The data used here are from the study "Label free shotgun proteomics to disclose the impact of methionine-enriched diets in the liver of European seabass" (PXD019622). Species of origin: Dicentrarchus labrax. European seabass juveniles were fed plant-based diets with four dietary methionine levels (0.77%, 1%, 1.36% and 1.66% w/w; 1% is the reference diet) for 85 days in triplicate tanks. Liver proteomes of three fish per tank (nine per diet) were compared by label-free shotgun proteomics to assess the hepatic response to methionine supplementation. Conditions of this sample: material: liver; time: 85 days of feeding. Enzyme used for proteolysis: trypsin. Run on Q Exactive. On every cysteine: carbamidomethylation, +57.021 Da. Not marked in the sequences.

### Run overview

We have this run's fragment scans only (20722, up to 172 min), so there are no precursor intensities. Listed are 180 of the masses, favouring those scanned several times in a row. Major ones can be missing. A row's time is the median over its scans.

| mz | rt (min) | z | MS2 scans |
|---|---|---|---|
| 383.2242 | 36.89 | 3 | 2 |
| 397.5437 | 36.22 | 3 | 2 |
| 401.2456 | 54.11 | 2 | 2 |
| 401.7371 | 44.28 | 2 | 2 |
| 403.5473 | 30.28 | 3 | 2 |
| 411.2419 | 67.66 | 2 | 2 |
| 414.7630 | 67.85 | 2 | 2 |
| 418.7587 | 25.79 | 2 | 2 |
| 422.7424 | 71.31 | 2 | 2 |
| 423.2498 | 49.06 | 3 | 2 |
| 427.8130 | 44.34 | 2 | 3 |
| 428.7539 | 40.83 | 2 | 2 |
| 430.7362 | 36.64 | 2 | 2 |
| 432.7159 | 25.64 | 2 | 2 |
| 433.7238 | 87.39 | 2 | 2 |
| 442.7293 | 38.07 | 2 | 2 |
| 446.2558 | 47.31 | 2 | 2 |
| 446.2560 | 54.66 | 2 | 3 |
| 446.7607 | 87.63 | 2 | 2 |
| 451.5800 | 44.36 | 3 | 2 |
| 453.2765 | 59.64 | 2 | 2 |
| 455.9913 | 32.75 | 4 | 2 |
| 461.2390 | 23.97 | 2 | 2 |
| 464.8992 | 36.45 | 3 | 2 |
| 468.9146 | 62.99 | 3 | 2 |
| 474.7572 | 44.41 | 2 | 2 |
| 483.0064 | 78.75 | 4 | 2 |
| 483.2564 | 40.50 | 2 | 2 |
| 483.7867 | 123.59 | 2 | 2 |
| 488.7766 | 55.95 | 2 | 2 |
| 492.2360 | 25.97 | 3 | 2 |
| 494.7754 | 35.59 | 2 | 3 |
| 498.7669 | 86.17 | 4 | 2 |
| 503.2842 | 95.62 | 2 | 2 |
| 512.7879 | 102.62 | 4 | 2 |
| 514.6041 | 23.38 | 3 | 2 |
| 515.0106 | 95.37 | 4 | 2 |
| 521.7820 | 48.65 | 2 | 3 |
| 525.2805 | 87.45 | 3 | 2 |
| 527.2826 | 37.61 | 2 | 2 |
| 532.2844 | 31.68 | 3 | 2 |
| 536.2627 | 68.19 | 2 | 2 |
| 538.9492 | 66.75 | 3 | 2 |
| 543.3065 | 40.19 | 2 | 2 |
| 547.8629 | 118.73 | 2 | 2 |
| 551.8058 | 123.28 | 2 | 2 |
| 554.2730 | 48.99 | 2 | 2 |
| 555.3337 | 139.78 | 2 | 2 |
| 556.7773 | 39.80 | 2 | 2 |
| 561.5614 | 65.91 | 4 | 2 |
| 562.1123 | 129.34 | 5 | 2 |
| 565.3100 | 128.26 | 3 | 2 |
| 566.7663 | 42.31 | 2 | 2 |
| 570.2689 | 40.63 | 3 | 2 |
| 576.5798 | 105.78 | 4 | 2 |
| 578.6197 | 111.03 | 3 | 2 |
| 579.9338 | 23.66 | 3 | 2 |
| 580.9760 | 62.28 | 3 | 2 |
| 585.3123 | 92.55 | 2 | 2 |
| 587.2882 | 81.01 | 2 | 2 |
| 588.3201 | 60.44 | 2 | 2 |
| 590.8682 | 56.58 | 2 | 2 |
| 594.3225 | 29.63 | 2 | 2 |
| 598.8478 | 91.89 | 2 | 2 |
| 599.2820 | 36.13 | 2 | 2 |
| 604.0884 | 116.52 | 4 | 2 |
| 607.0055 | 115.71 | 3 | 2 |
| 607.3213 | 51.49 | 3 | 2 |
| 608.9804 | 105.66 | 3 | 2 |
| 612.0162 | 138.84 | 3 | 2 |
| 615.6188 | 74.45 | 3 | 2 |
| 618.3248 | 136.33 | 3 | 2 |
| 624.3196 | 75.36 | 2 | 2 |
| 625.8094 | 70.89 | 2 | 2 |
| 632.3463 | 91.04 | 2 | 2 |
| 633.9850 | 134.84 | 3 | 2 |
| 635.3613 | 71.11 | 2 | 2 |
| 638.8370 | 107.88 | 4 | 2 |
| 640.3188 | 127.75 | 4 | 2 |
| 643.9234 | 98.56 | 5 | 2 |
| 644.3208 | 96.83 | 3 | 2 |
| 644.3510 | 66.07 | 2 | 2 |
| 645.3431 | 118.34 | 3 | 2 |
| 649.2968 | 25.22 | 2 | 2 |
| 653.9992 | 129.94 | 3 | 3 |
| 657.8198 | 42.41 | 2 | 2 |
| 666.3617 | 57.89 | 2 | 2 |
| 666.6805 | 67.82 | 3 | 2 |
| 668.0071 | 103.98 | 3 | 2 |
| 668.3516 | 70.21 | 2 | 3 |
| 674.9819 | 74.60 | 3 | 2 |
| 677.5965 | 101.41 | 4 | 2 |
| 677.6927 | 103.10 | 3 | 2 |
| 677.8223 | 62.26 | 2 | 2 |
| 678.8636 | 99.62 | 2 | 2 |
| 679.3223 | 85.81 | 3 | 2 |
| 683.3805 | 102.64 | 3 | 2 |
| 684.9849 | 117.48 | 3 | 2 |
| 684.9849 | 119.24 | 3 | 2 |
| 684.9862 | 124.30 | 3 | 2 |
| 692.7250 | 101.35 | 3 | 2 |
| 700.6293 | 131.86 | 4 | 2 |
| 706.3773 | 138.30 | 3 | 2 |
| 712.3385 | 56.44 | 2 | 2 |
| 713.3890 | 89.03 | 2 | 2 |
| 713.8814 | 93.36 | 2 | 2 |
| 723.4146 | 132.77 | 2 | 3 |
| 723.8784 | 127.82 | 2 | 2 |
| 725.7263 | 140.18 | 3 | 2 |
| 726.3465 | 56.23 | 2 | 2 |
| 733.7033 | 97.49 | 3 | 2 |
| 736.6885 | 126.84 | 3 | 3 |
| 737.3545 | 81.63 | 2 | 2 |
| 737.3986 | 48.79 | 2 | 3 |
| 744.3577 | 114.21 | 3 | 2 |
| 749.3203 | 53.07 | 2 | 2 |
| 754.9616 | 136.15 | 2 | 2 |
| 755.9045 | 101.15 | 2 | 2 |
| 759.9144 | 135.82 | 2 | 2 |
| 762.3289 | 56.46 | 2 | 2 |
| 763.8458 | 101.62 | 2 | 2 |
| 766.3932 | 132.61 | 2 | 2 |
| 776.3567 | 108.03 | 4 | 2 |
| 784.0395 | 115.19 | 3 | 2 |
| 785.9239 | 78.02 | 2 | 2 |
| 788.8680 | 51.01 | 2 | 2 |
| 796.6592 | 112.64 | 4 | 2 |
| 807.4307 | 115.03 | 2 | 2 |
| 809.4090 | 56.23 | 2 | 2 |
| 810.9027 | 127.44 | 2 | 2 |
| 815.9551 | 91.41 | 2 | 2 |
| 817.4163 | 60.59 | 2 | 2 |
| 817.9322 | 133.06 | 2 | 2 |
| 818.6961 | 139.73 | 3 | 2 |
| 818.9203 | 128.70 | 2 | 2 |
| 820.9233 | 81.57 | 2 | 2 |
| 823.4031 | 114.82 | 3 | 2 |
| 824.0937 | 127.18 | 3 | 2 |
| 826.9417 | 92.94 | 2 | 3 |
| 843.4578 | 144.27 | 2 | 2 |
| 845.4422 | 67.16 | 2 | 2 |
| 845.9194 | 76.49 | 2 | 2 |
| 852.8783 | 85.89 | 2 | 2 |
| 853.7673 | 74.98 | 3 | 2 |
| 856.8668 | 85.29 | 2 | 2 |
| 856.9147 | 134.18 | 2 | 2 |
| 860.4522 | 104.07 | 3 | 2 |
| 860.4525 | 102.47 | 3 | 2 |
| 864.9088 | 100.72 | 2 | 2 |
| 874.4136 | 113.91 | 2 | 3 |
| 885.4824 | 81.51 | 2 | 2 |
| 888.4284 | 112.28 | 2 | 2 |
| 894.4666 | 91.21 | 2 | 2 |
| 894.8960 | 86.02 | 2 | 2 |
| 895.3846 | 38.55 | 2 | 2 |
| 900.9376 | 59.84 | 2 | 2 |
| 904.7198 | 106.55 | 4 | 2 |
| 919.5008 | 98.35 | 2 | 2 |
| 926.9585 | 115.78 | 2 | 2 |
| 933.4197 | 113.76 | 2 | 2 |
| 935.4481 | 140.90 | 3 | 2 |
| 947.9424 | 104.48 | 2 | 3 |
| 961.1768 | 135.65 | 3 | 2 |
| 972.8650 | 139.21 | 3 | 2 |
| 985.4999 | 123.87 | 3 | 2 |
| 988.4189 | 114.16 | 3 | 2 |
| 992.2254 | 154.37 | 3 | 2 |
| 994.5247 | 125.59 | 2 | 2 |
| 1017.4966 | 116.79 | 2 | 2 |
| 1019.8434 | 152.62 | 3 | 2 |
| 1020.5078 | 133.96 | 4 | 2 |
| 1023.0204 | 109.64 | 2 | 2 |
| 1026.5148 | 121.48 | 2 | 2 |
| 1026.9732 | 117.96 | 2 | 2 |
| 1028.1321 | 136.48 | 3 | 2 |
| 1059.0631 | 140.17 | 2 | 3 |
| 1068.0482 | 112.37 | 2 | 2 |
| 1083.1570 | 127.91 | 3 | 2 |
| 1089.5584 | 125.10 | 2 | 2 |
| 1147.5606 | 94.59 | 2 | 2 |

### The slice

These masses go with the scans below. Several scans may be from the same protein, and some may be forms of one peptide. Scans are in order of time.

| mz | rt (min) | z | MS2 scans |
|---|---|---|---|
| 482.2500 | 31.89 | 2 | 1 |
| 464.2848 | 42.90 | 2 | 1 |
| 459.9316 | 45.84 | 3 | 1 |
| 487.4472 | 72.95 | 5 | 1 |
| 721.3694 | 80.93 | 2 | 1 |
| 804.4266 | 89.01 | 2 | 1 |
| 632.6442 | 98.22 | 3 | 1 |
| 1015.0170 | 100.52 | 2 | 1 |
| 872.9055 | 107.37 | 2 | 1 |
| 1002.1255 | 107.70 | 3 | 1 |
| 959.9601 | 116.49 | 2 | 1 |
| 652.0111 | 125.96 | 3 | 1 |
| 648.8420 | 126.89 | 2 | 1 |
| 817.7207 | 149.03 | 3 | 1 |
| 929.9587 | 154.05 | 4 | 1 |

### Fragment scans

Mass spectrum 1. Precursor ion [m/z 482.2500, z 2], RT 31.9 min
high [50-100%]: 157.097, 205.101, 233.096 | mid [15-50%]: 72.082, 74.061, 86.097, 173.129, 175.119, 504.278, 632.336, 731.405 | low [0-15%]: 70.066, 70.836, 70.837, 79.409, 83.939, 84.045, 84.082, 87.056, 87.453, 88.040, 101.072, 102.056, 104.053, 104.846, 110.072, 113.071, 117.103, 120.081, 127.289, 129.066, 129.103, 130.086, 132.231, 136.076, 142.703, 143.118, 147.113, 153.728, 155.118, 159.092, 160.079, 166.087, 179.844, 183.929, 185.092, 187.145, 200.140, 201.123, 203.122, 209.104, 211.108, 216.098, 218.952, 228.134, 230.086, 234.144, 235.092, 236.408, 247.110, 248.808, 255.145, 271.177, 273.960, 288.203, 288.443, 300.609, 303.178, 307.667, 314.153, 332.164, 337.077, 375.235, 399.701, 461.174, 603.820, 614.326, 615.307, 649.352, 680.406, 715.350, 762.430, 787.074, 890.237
Assignment: TMVQESLR (99%)
Peak labels: 72.082 is imm. V, 74.061 is a1, 84.045 is imm. E-H2O, 86.097 is imm. L/I, 101.072 is imm. Q, 102.056 is imm. E, 104.053 is imm. M, 173.129 is internal SL-CO, 175.119 is y1, 200.140 is internal VQ-CO, 201.123 is internal SL, 205.101 is a2, 228.134 is internal VQ, 233.096 is b2, 271.177 is y2-NH3, 288.203 is y2, 307.667 is y5-H2O++, 314.153 is b3-H2O, 332.164 is b3, 375.235 is y3, 504.278 is y4, 614.326 is y5-H2O, 615.307 is y5-NH3, 632.336 is y5, 731.405 is y6

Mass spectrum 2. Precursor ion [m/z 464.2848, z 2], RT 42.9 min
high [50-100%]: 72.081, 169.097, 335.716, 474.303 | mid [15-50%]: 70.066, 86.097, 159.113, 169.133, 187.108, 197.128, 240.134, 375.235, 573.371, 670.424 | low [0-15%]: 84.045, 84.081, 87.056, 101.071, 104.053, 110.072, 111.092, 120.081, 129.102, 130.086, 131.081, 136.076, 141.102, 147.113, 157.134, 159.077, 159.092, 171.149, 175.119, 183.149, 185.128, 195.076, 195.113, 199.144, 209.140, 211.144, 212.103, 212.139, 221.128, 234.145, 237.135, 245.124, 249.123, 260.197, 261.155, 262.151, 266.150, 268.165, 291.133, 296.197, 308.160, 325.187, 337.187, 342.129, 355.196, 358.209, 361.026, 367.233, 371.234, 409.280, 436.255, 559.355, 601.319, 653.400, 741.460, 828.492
Assignment: VSAPVVISR (99%)
Peak labels: 70.066 is imm. P, 72.081 is imm. V, 86.097 is imm. L/I, 131.081 is internal SA-CO, 159.077 is internal SA, 159.113 is a2, 169.097 is b2-H2O, 169.133 is internal PV-CO, 171.149 is internal VV-CO, 175.119 is y1, 187.108 is b2, 197.128 is internal PV, 199.144 is internal VV, 240.134 is b3-H2O, 245.124 is y2-NH3, 262.151 is y2, 268.165 is internal APV, 296.197 is internal PVV, 335.716 is y6++, 337.187 is b4-H2O, 355.196 is b4, 358.209 is y3-NH3, 367.233 is internal APVV, 371.234 is y7++, 375.235 is y3, 409.280 is internal PVVI, 436.255 is b5-H2O, 474.303 is y4, 573.371 is y5, 653.400 is y6-NH3, 670.424 is y6, 741.460 is y7, 828.492 is y8

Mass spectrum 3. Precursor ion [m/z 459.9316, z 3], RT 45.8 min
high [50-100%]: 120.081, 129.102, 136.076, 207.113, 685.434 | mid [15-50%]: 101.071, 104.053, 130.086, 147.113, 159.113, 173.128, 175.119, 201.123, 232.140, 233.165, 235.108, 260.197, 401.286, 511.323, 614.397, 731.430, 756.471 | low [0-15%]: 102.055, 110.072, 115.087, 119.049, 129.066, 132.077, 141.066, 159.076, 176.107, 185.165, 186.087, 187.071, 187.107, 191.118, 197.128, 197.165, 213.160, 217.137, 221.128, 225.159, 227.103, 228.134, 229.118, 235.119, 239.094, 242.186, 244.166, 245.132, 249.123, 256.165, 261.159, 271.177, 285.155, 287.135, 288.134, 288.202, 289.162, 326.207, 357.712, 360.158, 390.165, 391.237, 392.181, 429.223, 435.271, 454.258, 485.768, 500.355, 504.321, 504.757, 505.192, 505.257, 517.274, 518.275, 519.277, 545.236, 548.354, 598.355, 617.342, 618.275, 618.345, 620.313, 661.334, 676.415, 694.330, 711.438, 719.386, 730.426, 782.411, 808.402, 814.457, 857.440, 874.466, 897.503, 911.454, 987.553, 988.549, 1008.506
Assignment: KLKPEYDIMLK (99%)
Peak labels: 102.055 is imm. E, 104.053 is imm. M, 129.102 is y1-H2O, 130.086 is y1-NH3, 136.076 is imm. Y, 147.113 is y1, 225.159 is b2-NH3, 242.186 is b2, 260.197 is y2, 360.158 is internal DIM, 390.165 is internal PEY, 391.237 is y3, 392.181 is internal YDI, 429.223 is b7-NH3++, 454.258 is precursor-NH3+++, 485.768 is b8-NH3++, 504.321 is y4, 504.757 is y8++, 505.192 is internal PEYD, 505.257 is y8++ M+1, 618.275 is internal PEYDI, 782.411 is y6, 857.440 is b7-NH3, 874.466 is b7, 911.454 is y7, 987.553 is b8, 988.549 is b8 M+1, 1008.506 is y8

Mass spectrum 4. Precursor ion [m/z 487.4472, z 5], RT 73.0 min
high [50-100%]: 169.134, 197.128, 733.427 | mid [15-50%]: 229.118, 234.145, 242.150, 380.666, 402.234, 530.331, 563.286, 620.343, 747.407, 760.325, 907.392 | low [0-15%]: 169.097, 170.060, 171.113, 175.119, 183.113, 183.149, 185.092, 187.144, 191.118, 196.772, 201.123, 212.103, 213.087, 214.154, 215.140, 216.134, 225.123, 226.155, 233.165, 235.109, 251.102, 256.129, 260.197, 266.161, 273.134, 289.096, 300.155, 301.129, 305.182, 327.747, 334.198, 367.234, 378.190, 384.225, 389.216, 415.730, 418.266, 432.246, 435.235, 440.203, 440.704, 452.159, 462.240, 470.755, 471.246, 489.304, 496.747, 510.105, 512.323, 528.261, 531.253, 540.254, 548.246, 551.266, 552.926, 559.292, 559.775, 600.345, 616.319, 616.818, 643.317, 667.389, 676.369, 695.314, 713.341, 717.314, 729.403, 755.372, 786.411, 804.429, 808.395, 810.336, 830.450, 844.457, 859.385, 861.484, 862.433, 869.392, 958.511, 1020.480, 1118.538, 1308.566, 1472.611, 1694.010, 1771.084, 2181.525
Assignment: VPVPDERFDFLCQYHKPASK (99%)
Peak labels: 169.134 is a2, 197.128 is b2, 216.134 is y2-H2O, 234.145 is y2, 256.129 is internal PAS, 305.182 is y3, 334.198 is y6++, 384.225 is y4-H2O, 402.234 is y4, 415.730 is y7++, 452.159 is internal CQY, 462.240 is b8-NH3++, 471.246 is y8-NH3++, 512.323 is y5-H2O, 528.261 is b9++, 530.331 is y5, 548.246 is internal DERF, 551.266 is y9-NH3++, 559.775 is y9++, 616.319 is y10++, 616.818 is y10++ M+1, 667.389 is y6, 713.341 is y17+++, 760.325 is internal PDERFD, 830.450 is y7, 958.511 is y8, 1118.538 is y9

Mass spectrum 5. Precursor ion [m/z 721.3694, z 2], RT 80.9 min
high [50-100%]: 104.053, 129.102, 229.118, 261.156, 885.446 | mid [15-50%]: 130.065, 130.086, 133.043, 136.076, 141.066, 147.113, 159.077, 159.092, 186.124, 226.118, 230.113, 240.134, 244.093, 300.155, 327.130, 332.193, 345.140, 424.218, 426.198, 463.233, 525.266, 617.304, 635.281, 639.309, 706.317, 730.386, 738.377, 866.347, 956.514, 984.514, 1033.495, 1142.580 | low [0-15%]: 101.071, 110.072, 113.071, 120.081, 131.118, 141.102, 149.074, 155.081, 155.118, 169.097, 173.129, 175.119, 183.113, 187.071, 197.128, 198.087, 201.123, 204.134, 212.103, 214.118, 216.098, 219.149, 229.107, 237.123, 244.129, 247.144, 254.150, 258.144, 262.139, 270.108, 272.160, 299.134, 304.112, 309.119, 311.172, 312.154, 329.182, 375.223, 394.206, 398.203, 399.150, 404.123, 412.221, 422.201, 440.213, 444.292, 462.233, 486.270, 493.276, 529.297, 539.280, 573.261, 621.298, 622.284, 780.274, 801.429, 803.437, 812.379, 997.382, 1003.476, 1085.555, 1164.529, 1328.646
Assignment: no peptide assigned

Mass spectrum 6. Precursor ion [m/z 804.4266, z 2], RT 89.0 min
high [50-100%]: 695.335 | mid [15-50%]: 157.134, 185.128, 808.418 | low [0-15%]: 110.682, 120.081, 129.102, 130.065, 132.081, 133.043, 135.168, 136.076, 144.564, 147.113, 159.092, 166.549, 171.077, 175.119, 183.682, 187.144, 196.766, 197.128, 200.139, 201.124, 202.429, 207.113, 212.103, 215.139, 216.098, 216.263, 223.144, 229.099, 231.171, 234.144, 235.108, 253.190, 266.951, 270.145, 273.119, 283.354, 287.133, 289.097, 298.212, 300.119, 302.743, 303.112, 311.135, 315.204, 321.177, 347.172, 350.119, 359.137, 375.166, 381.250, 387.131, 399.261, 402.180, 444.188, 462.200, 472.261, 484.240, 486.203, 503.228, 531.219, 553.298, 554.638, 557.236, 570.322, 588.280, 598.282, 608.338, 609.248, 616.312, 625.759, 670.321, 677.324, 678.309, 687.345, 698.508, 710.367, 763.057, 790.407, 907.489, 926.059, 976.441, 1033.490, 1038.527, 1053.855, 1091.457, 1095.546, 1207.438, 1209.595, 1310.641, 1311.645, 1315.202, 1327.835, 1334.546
Assignment: AIITNGMVIPNYSSK (99%)
Peak labels: 129.102 is y1-H2O, 136.076 is imm. Y, 147.113 is y1, 157.134 is a2, 185.128 is b2, 187.144 is internal IT-CO, 197.128 is internal IT-H2O, 212.103 is internal PN, 215.139 is internal IT, 216.098 is internal TN, 234.144 is y2, 273.119 is internal TNG, 298.212 is b3, 303.112 is internal NGM, 321.177 is y3, 375.166 is internal PNY, 381.250 is b4-H2O, 399.261 is b4, 402.180 is internal NGMV, 462.200 is internal PNYS, 484.240 is y4, 553.298 is b6-NH3, 570.322 is b6, 598.282 is y5, 677.324 is y6-H2O, 678.309 is y6-NH3, 695.335 is y6, 790.407 is y7-H2O, 808.418 is y7, 907.489 is y8, 1038.527 is y9, 1095.546 is y10, 1209.595 is y11, 1310.641 is y12, 1311.645 is y12 M+1

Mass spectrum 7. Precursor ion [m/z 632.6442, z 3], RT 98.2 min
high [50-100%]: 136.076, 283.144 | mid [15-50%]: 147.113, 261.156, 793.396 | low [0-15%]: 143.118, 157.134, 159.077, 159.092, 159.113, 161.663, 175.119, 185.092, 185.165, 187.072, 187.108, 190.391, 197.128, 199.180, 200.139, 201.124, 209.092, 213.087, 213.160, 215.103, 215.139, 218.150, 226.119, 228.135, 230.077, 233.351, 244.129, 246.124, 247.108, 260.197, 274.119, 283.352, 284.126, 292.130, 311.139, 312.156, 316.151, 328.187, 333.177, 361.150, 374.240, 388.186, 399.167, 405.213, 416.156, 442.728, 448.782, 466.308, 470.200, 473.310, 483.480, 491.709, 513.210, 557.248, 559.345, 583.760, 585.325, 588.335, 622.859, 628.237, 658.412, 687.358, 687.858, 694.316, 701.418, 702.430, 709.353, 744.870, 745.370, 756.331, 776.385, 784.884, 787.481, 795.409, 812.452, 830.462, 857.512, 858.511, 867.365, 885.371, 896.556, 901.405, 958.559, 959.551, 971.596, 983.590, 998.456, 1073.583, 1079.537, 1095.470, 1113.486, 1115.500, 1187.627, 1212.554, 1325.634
Assignment: FYPDWNDKEIDVLNK (99%)
Peak labels: 136.076 is imm. Y, 147.113 is y1, 159.092 is imm. W, 185.092 is internal PD-CO, 185.165 is internal VL-CO, 187.108 is internal DV-CO, 200.139 is internal LN-CO, 213.087 is internal PD, 213.160 is internal VL, 215.103 is internal DV, 228.135 is internal LN, 230.077 is internal ND, 244.129 is y2-NH3, 261.156 is y2, 283.144 is a2, 311.139 is b2, 328.187 is internal IDV, 374.240 is y3, 399.167 is internal PDW, 416.156 is internal DWN, 473.310 is y4, 513.210 is internal PDWN, 588.335 is y5, 628.237 is internal PDWND, 687.358 is y11++, 687.858 is y11++ M+1, 701.418 is y6, 744.870 is y12++, 745.370 is y12++ M+1, 756.331 is internal PDWNDK, 784.884 is y13-NH3++, 793.396 is y13++, 812.452 is y7-H2O, 830.462 is y7, 958.559 is y8, 1073.583 is y9, 1187.627 is y10

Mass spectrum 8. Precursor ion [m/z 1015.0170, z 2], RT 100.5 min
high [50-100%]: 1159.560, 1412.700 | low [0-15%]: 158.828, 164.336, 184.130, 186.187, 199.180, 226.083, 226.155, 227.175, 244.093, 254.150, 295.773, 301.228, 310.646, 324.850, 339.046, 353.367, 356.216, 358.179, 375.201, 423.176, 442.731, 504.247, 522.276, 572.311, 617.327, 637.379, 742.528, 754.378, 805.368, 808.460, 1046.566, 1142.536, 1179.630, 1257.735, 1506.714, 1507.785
Assignment: LLENFPGVPSGIQEENGTK (90%)
Peak labels: 199.180 is a2, 226.083 is internal EN-H2O, 227.175 is b2, 244.093 is internal EN, 254.150 is internal PGV, 356.216 is b3, 504.247 is internal LENF, 617.327 is b5, 754.378 is b7-NH3, 805.368 is y7, 1142.536 is y11-NH3, 1159.560 is y11, 1412.700 is y14

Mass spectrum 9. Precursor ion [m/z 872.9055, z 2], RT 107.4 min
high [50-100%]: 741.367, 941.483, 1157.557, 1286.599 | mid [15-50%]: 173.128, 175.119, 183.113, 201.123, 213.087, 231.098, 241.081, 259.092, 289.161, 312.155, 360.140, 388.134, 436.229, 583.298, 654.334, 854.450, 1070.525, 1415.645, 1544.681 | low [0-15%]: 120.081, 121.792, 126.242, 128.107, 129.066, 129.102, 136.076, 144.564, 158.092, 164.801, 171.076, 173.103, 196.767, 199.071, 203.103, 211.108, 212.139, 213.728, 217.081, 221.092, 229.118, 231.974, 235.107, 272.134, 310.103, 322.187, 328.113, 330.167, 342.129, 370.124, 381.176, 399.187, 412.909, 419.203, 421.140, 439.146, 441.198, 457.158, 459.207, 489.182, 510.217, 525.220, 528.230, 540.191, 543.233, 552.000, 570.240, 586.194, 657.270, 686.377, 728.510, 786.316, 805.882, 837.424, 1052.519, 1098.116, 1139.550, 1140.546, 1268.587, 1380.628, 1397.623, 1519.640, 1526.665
Assignment: VTEEESESLSAFFNR (99%)
Peak labels: 120.081 is imm. F, 158.092 is y1-NH3, 173.128 is a2, 175.119 is y1, 183.113 is b2-H2O, 199.071 is internal ES-H2O, 201.123 is b2, 203.103 is internal TE-CO, 213.087 is internal TE-H2O, 217.081 is internal ES, 231.098 is internal TE, 241.081 is internal EE-H2O, 259.092 is internal EE, 272.134 is y2-NH3, 289.161 is y2, 312.155 is b3-H2O, 330.167 is b3, 342.129 is internal TEE-H2O, 360.140 is internal TEE, 370.124 is internal EEE-H2O, 388.134 is internal EEE, 419.203 is y3-NH3, 436.229 is y3, 441.198 is b4-H2O, 459.207 is b4, 489.182 is internal TEEE, 570.240 is b5-H2O, 583.298 is y4, 654.334 is y5, 657.270 is b6-H2O, 741.367 is y6, 786.316 is b7-H2O, 837.424 is y7-NH3, 854.450 is y7, 941.483 is y8, 1052.519 is y9-H2O, 1070.525 is y9, 1139.550 is y10-H2O, 1140.546 is y10-H2O M+1, 1157.557 is y10, 1268.587 is y11-H2O, 1286.599 is y11, 1397.623 is y12-H2O, 1415.645 is y12, 1526.665 is y13-H2O, 1544.681 is y13

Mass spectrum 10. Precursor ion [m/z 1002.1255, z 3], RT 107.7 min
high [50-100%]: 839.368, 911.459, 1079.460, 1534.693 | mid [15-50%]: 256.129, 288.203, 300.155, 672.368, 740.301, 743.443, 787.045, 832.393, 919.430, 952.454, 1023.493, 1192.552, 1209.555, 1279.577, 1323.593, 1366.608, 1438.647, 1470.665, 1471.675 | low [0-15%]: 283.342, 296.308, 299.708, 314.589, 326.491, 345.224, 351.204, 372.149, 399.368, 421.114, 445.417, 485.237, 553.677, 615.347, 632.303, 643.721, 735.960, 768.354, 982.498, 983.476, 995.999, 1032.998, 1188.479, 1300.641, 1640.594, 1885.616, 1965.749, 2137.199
Assignment: MGHGDELVLADANFPASSICSCGPTEIR (99%)
Peak labels: 256.129 is internal PAS, 288.203 is y2, 300.155 is internal LAD, 372.149 is internal ADAN, 615.347 is y5, 672.368 is y6, 740.301 is b7, 832.393 is y7, 839.368 is b8, 919.430 is y8, 952.454 is b9, 1023.493 is b10, 1079.460 is y9, 1192.552 is y10, 1209.555 is b12, 1279.577 is y11, 1323.593 is b13, 1366.608 is y12, 1470.665 is b14, 1471.675 is b14 M+1, 1534.693 is y14

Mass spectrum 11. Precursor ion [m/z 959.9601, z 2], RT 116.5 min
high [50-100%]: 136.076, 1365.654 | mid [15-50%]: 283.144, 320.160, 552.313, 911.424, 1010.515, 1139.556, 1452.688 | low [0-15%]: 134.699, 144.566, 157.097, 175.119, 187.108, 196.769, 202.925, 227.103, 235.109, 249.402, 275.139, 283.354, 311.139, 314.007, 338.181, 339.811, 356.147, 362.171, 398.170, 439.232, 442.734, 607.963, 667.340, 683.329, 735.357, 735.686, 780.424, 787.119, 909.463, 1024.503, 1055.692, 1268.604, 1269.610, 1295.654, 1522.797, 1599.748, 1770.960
Assignment: GVYFSPEETELDLTYR (99%)
Peak labels: 136.076 is imm. Y, 157.097 is b2, 175.119 is y1, 227.103 is internal PE, 235.109 is internal FS, 283.144 is internal YF-CO, 311.139 is internal YF, 320.160 is b3, 338.181 is y2, 356.147 is internal PEE, 398.170 is internal YFS, 439.232 is y3, 552.313 is y4, 667.340 is y5, 683.329 is y11++, 780.424 is y6, 909.463 is y7, 1010.515 is y8, 1139.556 is y9, 1268.604 is y10, 1365.654 is y11, 1452.688 is y12, 1599.748 is y13

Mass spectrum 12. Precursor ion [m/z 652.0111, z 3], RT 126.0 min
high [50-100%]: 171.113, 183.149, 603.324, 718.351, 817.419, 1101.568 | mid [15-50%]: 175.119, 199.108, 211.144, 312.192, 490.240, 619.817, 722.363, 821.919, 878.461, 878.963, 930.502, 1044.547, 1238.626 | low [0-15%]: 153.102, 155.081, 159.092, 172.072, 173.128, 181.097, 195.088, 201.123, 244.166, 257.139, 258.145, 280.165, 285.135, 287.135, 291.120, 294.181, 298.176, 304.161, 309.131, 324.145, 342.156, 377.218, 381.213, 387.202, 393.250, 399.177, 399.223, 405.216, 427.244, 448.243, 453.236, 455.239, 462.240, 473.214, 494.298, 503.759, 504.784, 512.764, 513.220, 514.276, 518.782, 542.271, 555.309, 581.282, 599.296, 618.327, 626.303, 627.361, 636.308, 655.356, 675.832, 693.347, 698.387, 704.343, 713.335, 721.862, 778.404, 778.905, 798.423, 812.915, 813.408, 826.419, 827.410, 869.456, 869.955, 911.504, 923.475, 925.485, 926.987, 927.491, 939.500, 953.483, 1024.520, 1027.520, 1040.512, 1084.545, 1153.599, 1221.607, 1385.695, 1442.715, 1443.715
Assignment: TPLSLGFHGNIVDLWER (99%)
Peak labels: 159.092 is imm. W, 171.113 is a2, 172.072 is internal GN, 173.128 is internal LS-CO, 175.119 is y1, 181.097 is b2-H2O, 183.149 is internal PL-CO, 195.088 is internal HG, 199.108 is b2, 201.123 is internal LS, 211.144 is internal PL, 257.139 is internal FH-CO, 258.145 is internal SLG, 280.165 is internal PLS-H2O, 285.135 is internal FH, 287.135 is y2-NH3, 294.181 is b3-H2O, 298.176 is internal PLS, 304.161 is y2, 309.131 is internal HGN, 312.192 is b3, 342.156 is internal GFH, 381.213 is b4-H2O, 399.177 is internal GFHG, 399.223 is b4, 455.239 is internal LGFH, 473.214 is y3-NH3, 490.240 is y3, 494.298 is b5-H2O, 503.759 is b10-H2O++, 512.764 is b10++, 603.324 is y4, 618.327 is y16+++, 619.817 is y10++, 693.347 is y11++, 698.387 is b7-H2O, 718.351 is y5, 721.862 is y12++, 722.363 is y12++ M+1, 778.404 is y13++, 778.905 is y13++ M+1, 812.915 is y14-H2O++, 813.408 is y14-NH3++, 817.419 is y6, 821.919 is y14++, 869.456 is y15-H2O++, 869.955 is y15-NH3++, 878.461 is y15++, 878.963 is y15++ M+1, 926.987 is y16++, 927.491 is y16++ M+1, 930.502 is y7, 1024.520 is b10, 1027.520 is y8-NH3, 1044.547 is y8, 1084.545 is y9-NH3, 1101.568 is y9, 1221.607 is y10-NH3, 1238.626 is y10, 1385.695 is y11, 1442.715 is y12, 1443.715 is y12 M+1

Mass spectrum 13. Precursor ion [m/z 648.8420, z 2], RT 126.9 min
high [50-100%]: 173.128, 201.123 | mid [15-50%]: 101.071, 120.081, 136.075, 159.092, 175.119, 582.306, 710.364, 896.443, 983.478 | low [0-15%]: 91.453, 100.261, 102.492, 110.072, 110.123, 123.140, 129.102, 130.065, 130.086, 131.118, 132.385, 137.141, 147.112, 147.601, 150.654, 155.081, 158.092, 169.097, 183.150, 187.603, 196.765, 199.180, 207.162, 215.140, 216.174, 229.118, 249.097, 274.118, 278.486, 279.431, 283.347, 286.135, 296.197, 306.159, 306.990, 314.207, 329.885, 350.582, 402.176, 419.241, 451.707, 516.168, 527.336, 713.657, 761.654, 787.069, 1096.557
Assignment: SLLSWQYLMR (99%)
Peak labels: 101.071 is imm. Q, 136.075 is imm. Y, 158.092 is y1-NH3, 159.092 is imm. W, 173.128 is a2, 175.119 is y1, 201.123 is b2, 274.118 is internal SW, 296.197 is b3-H2O, 306.159 is y2, 314.207 is b3, 402.176 is internal SWQ, 419.241 is y3, 582.306 is y4, 710.364 is y5, 896.443 is y6, 983.478 is y7, 1096.557 is y8

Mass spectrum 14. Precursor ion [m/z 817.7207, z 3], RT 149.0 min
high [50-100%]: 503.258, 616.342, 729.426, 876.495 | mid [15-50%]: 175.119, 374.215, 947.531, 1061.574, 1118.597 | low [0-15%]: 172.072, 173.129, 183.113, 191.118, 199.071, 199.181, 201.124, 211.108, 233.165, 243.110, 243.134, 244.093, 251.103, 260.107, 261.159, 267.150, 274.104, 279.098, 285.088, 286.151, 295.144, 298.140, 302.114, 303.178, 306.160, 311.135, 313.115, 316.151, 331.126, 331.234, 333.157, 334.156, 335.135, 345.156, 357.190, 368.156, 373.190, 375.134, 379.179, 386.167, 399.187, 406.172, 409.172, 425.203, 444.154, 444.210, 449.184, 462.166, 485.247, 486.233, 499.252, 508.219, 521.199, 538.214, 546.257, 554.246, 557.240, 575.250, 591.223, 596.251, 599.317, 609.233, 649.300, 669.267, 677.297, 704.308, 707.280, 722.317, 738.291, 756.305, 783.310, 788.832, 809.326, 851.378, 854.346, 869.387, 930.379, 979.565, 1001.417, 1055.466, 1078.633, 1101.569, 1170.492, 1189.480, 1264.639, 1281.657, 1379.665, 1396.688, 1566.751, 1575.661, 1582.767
Assignment: LSDAGMFFWDYGNAFLLEAQR (99%)
Peak labels: 172.072 is internal GN, 173.129 is a2, 175.119 is y1, 183.113 is b2-H2O, 201.124 is b2, 233.165 is internal FL-CO, 243.110 is internal GNA, 243.134 is internal LE, 244.093 is internal DAG, 251.103 is internal DY-CO, 260.107 is internal AGM, 261.159 is internal FL, 267.150 is internal FF-CO, 274.104 is internal SDA, 279.098 is internal DY, 286.151 is y2-NH3, 295.144 is internal FF, 298.140 is b3-H2O, 302.114 is internal WD, 303.178 is y2, 306.160 is internal FW-CO, 316.151 is b3, 331.126 is internal SDAG, 333.157 is internal NAF, 334.156 is internal FW, 335.135 is internal YGN, 357.190 is y3-NH3, 374.215 is y3, 375.134 is internal DAGM, 406.172 is internal YGNA, 444.210 is b5, 449.184 is internal FWD, 485.247 is y4-H2O, 486.233 is y4-NH3, 503.258 is y4, 557.240 is b6-H2O, 575.250 is b6, 596.251 is internal FFWD, 599.317 is y5-NH3, 616.342 is y5, 704.308 is b7-H2O, 722.317 is b7, 729.426 is y6, 851.378 is b8-H2O, 869.387 is b8, 876.495 is y7, 947.531 is y8, 1055.466 is b9, 1061.574 is y9, 1101.569 is y10-NH3, 1118.597 is y10, 1170.492 is b10, 1264.639 is y11-NH3, 1281.657 is y11, 1379.665 is y12-NH3, 1396.688 is y12, 1575.661 is b14, 1582.767 is y13

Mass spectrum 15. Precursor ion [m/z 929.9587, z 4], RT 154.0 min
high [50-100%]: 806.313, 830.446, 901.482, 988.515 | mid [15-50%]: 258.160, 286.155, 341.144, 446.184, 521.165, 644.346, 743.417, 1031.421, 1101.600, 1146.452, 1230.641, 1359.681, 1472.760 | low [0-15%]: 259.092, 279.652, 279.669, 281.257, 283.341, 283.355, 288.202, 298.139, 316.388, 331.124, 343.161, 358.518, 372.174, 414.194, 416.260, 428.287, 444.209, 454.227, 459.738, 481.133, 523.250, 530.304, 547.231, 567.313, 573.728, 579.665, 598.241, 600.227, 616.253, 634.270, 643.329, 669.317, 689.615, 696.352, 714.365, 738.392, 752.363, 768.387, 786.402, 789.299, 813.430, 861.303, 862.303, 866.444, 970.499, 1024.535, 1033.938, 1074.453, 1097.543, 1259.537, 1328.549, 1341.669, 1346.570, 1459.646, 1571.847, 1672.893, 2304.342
Assignment: WVCTSGDPQDLSITDNIAATVLEEISASVNNQIR (99%)
Peak labels: 258.160 is a2, 259.092 is internal EE, 286.155 is b2, 288.202 is y2, 331.124 is internal TDN, 341.144 is internal DPQ, 343.161 is internal DNI, 372.174 is internal LEE, 416.260 is y3, 444.209 is internal QDLS, 446.184 is b3, 454.227 is internal PQDL, 530.304 is y4, 547.231 is b4, 616.253 is b5-H2O, 634.270 is b5, 644.346 is y5, 743.417 is y6, 806.313 is b7, 830.446 is y7, 901.482 is y8, 970.499 is y9-H2O, 988.515 is y9, 1031.421 is b9, 1101.600 is y10, 1146.452 is b10, 1230.641 is y11, 1259.537 is b11, 1328.549 is b12-H2O, 1341.669 is y12-H2O, 1346.570 is b12, 1359.681 is y12, 1459.646 is b13, 1472.760 is y13, 1571.847 is y14, 1672.893 is y15

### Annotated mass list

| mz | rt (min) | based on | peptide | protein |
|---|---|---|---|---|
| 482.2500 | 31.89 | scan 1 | TMVQESLR | Urocanate hydratase (A0A8C4FDF0) |
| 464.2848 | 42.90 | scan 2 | VSAPVVISR | Urocanate hydratase (A0A8C4FDF0) |
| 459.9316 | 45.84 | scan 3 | KLKPEYDIMLK | Obg like ATPase 1 (A0A8C4EGE8) |
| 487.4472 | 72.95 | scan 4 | VPVPDERFDFLCQYHKPASK | Obg like ATPase 1 (A0A8C4EGE8) |
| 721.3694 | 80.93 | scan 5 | not assigned | - |
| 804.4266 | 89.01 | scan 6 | AIITNGMVIPNYSSK | Urocanate hydratase (A0A8C4FDF0) |
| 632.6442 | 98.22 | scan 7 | FYPDWNDKEIDVLNK | Obg like ATPase 1 (A0A8C4EGE8) |
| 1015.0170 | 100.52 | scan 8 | LLENFPGVPSGIQEENGTK | dihydrofolate reductase (A0A8C4I103) |
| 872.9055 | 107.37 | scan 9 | VTEEESESLSAFFNR | Glucose-6-phosphate 1-dehydrogenase (A0A8C4I9B1) |
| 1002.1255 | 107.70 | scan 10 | MGHGDELVLADANFPASSICSCGPTEIR | fuom |
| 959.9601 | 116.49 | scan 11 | GVYFSPEETELDLTYR | Glucose-6-phosphate 1-dehydrogenase (A0A8C4I9B1) |
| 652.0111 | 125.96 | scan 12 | TPLSLGFHGNIVDLWER | Urocanate hydratase (A0A8C4FDF0) |
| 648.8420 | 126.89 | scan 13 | SLLSWQYLMR | plecb |
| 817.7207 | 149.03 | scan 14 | LSDAGMFFWDYGNAFLLEAQR | Urocanate hydratase (A0A8C4FDF0) |
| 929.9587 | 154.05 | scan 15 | WVCTSGDPQDLSITDNIAATVLEEISASVNNQIR | Urocanate hydratase (A0A8C4FDF0) |

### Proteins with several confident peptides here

- Scans 1, 2, 6, 12, 14 and 15: 6 peptides of Urocanate hydratase (A0A8C4FDF0). These scans cover residues 306-320, 440-456, 509-516, 525-545, 583-616 and 666-674 of its 807 residues.
- Scans 3, 4 and 7: 3 peptides of Obg like ATPase 1 (A0A8C4EGE8). These scans cover residues 63-82, 177-187 and 201-215 of its 369 residues.
- Scans 9 and 11: 2 peptides of Glucose-6-phosphate 1-dehydrogenase (A0A8C4I9B1). These scans cover residues 94-108 and 414-429 of its 519 residues.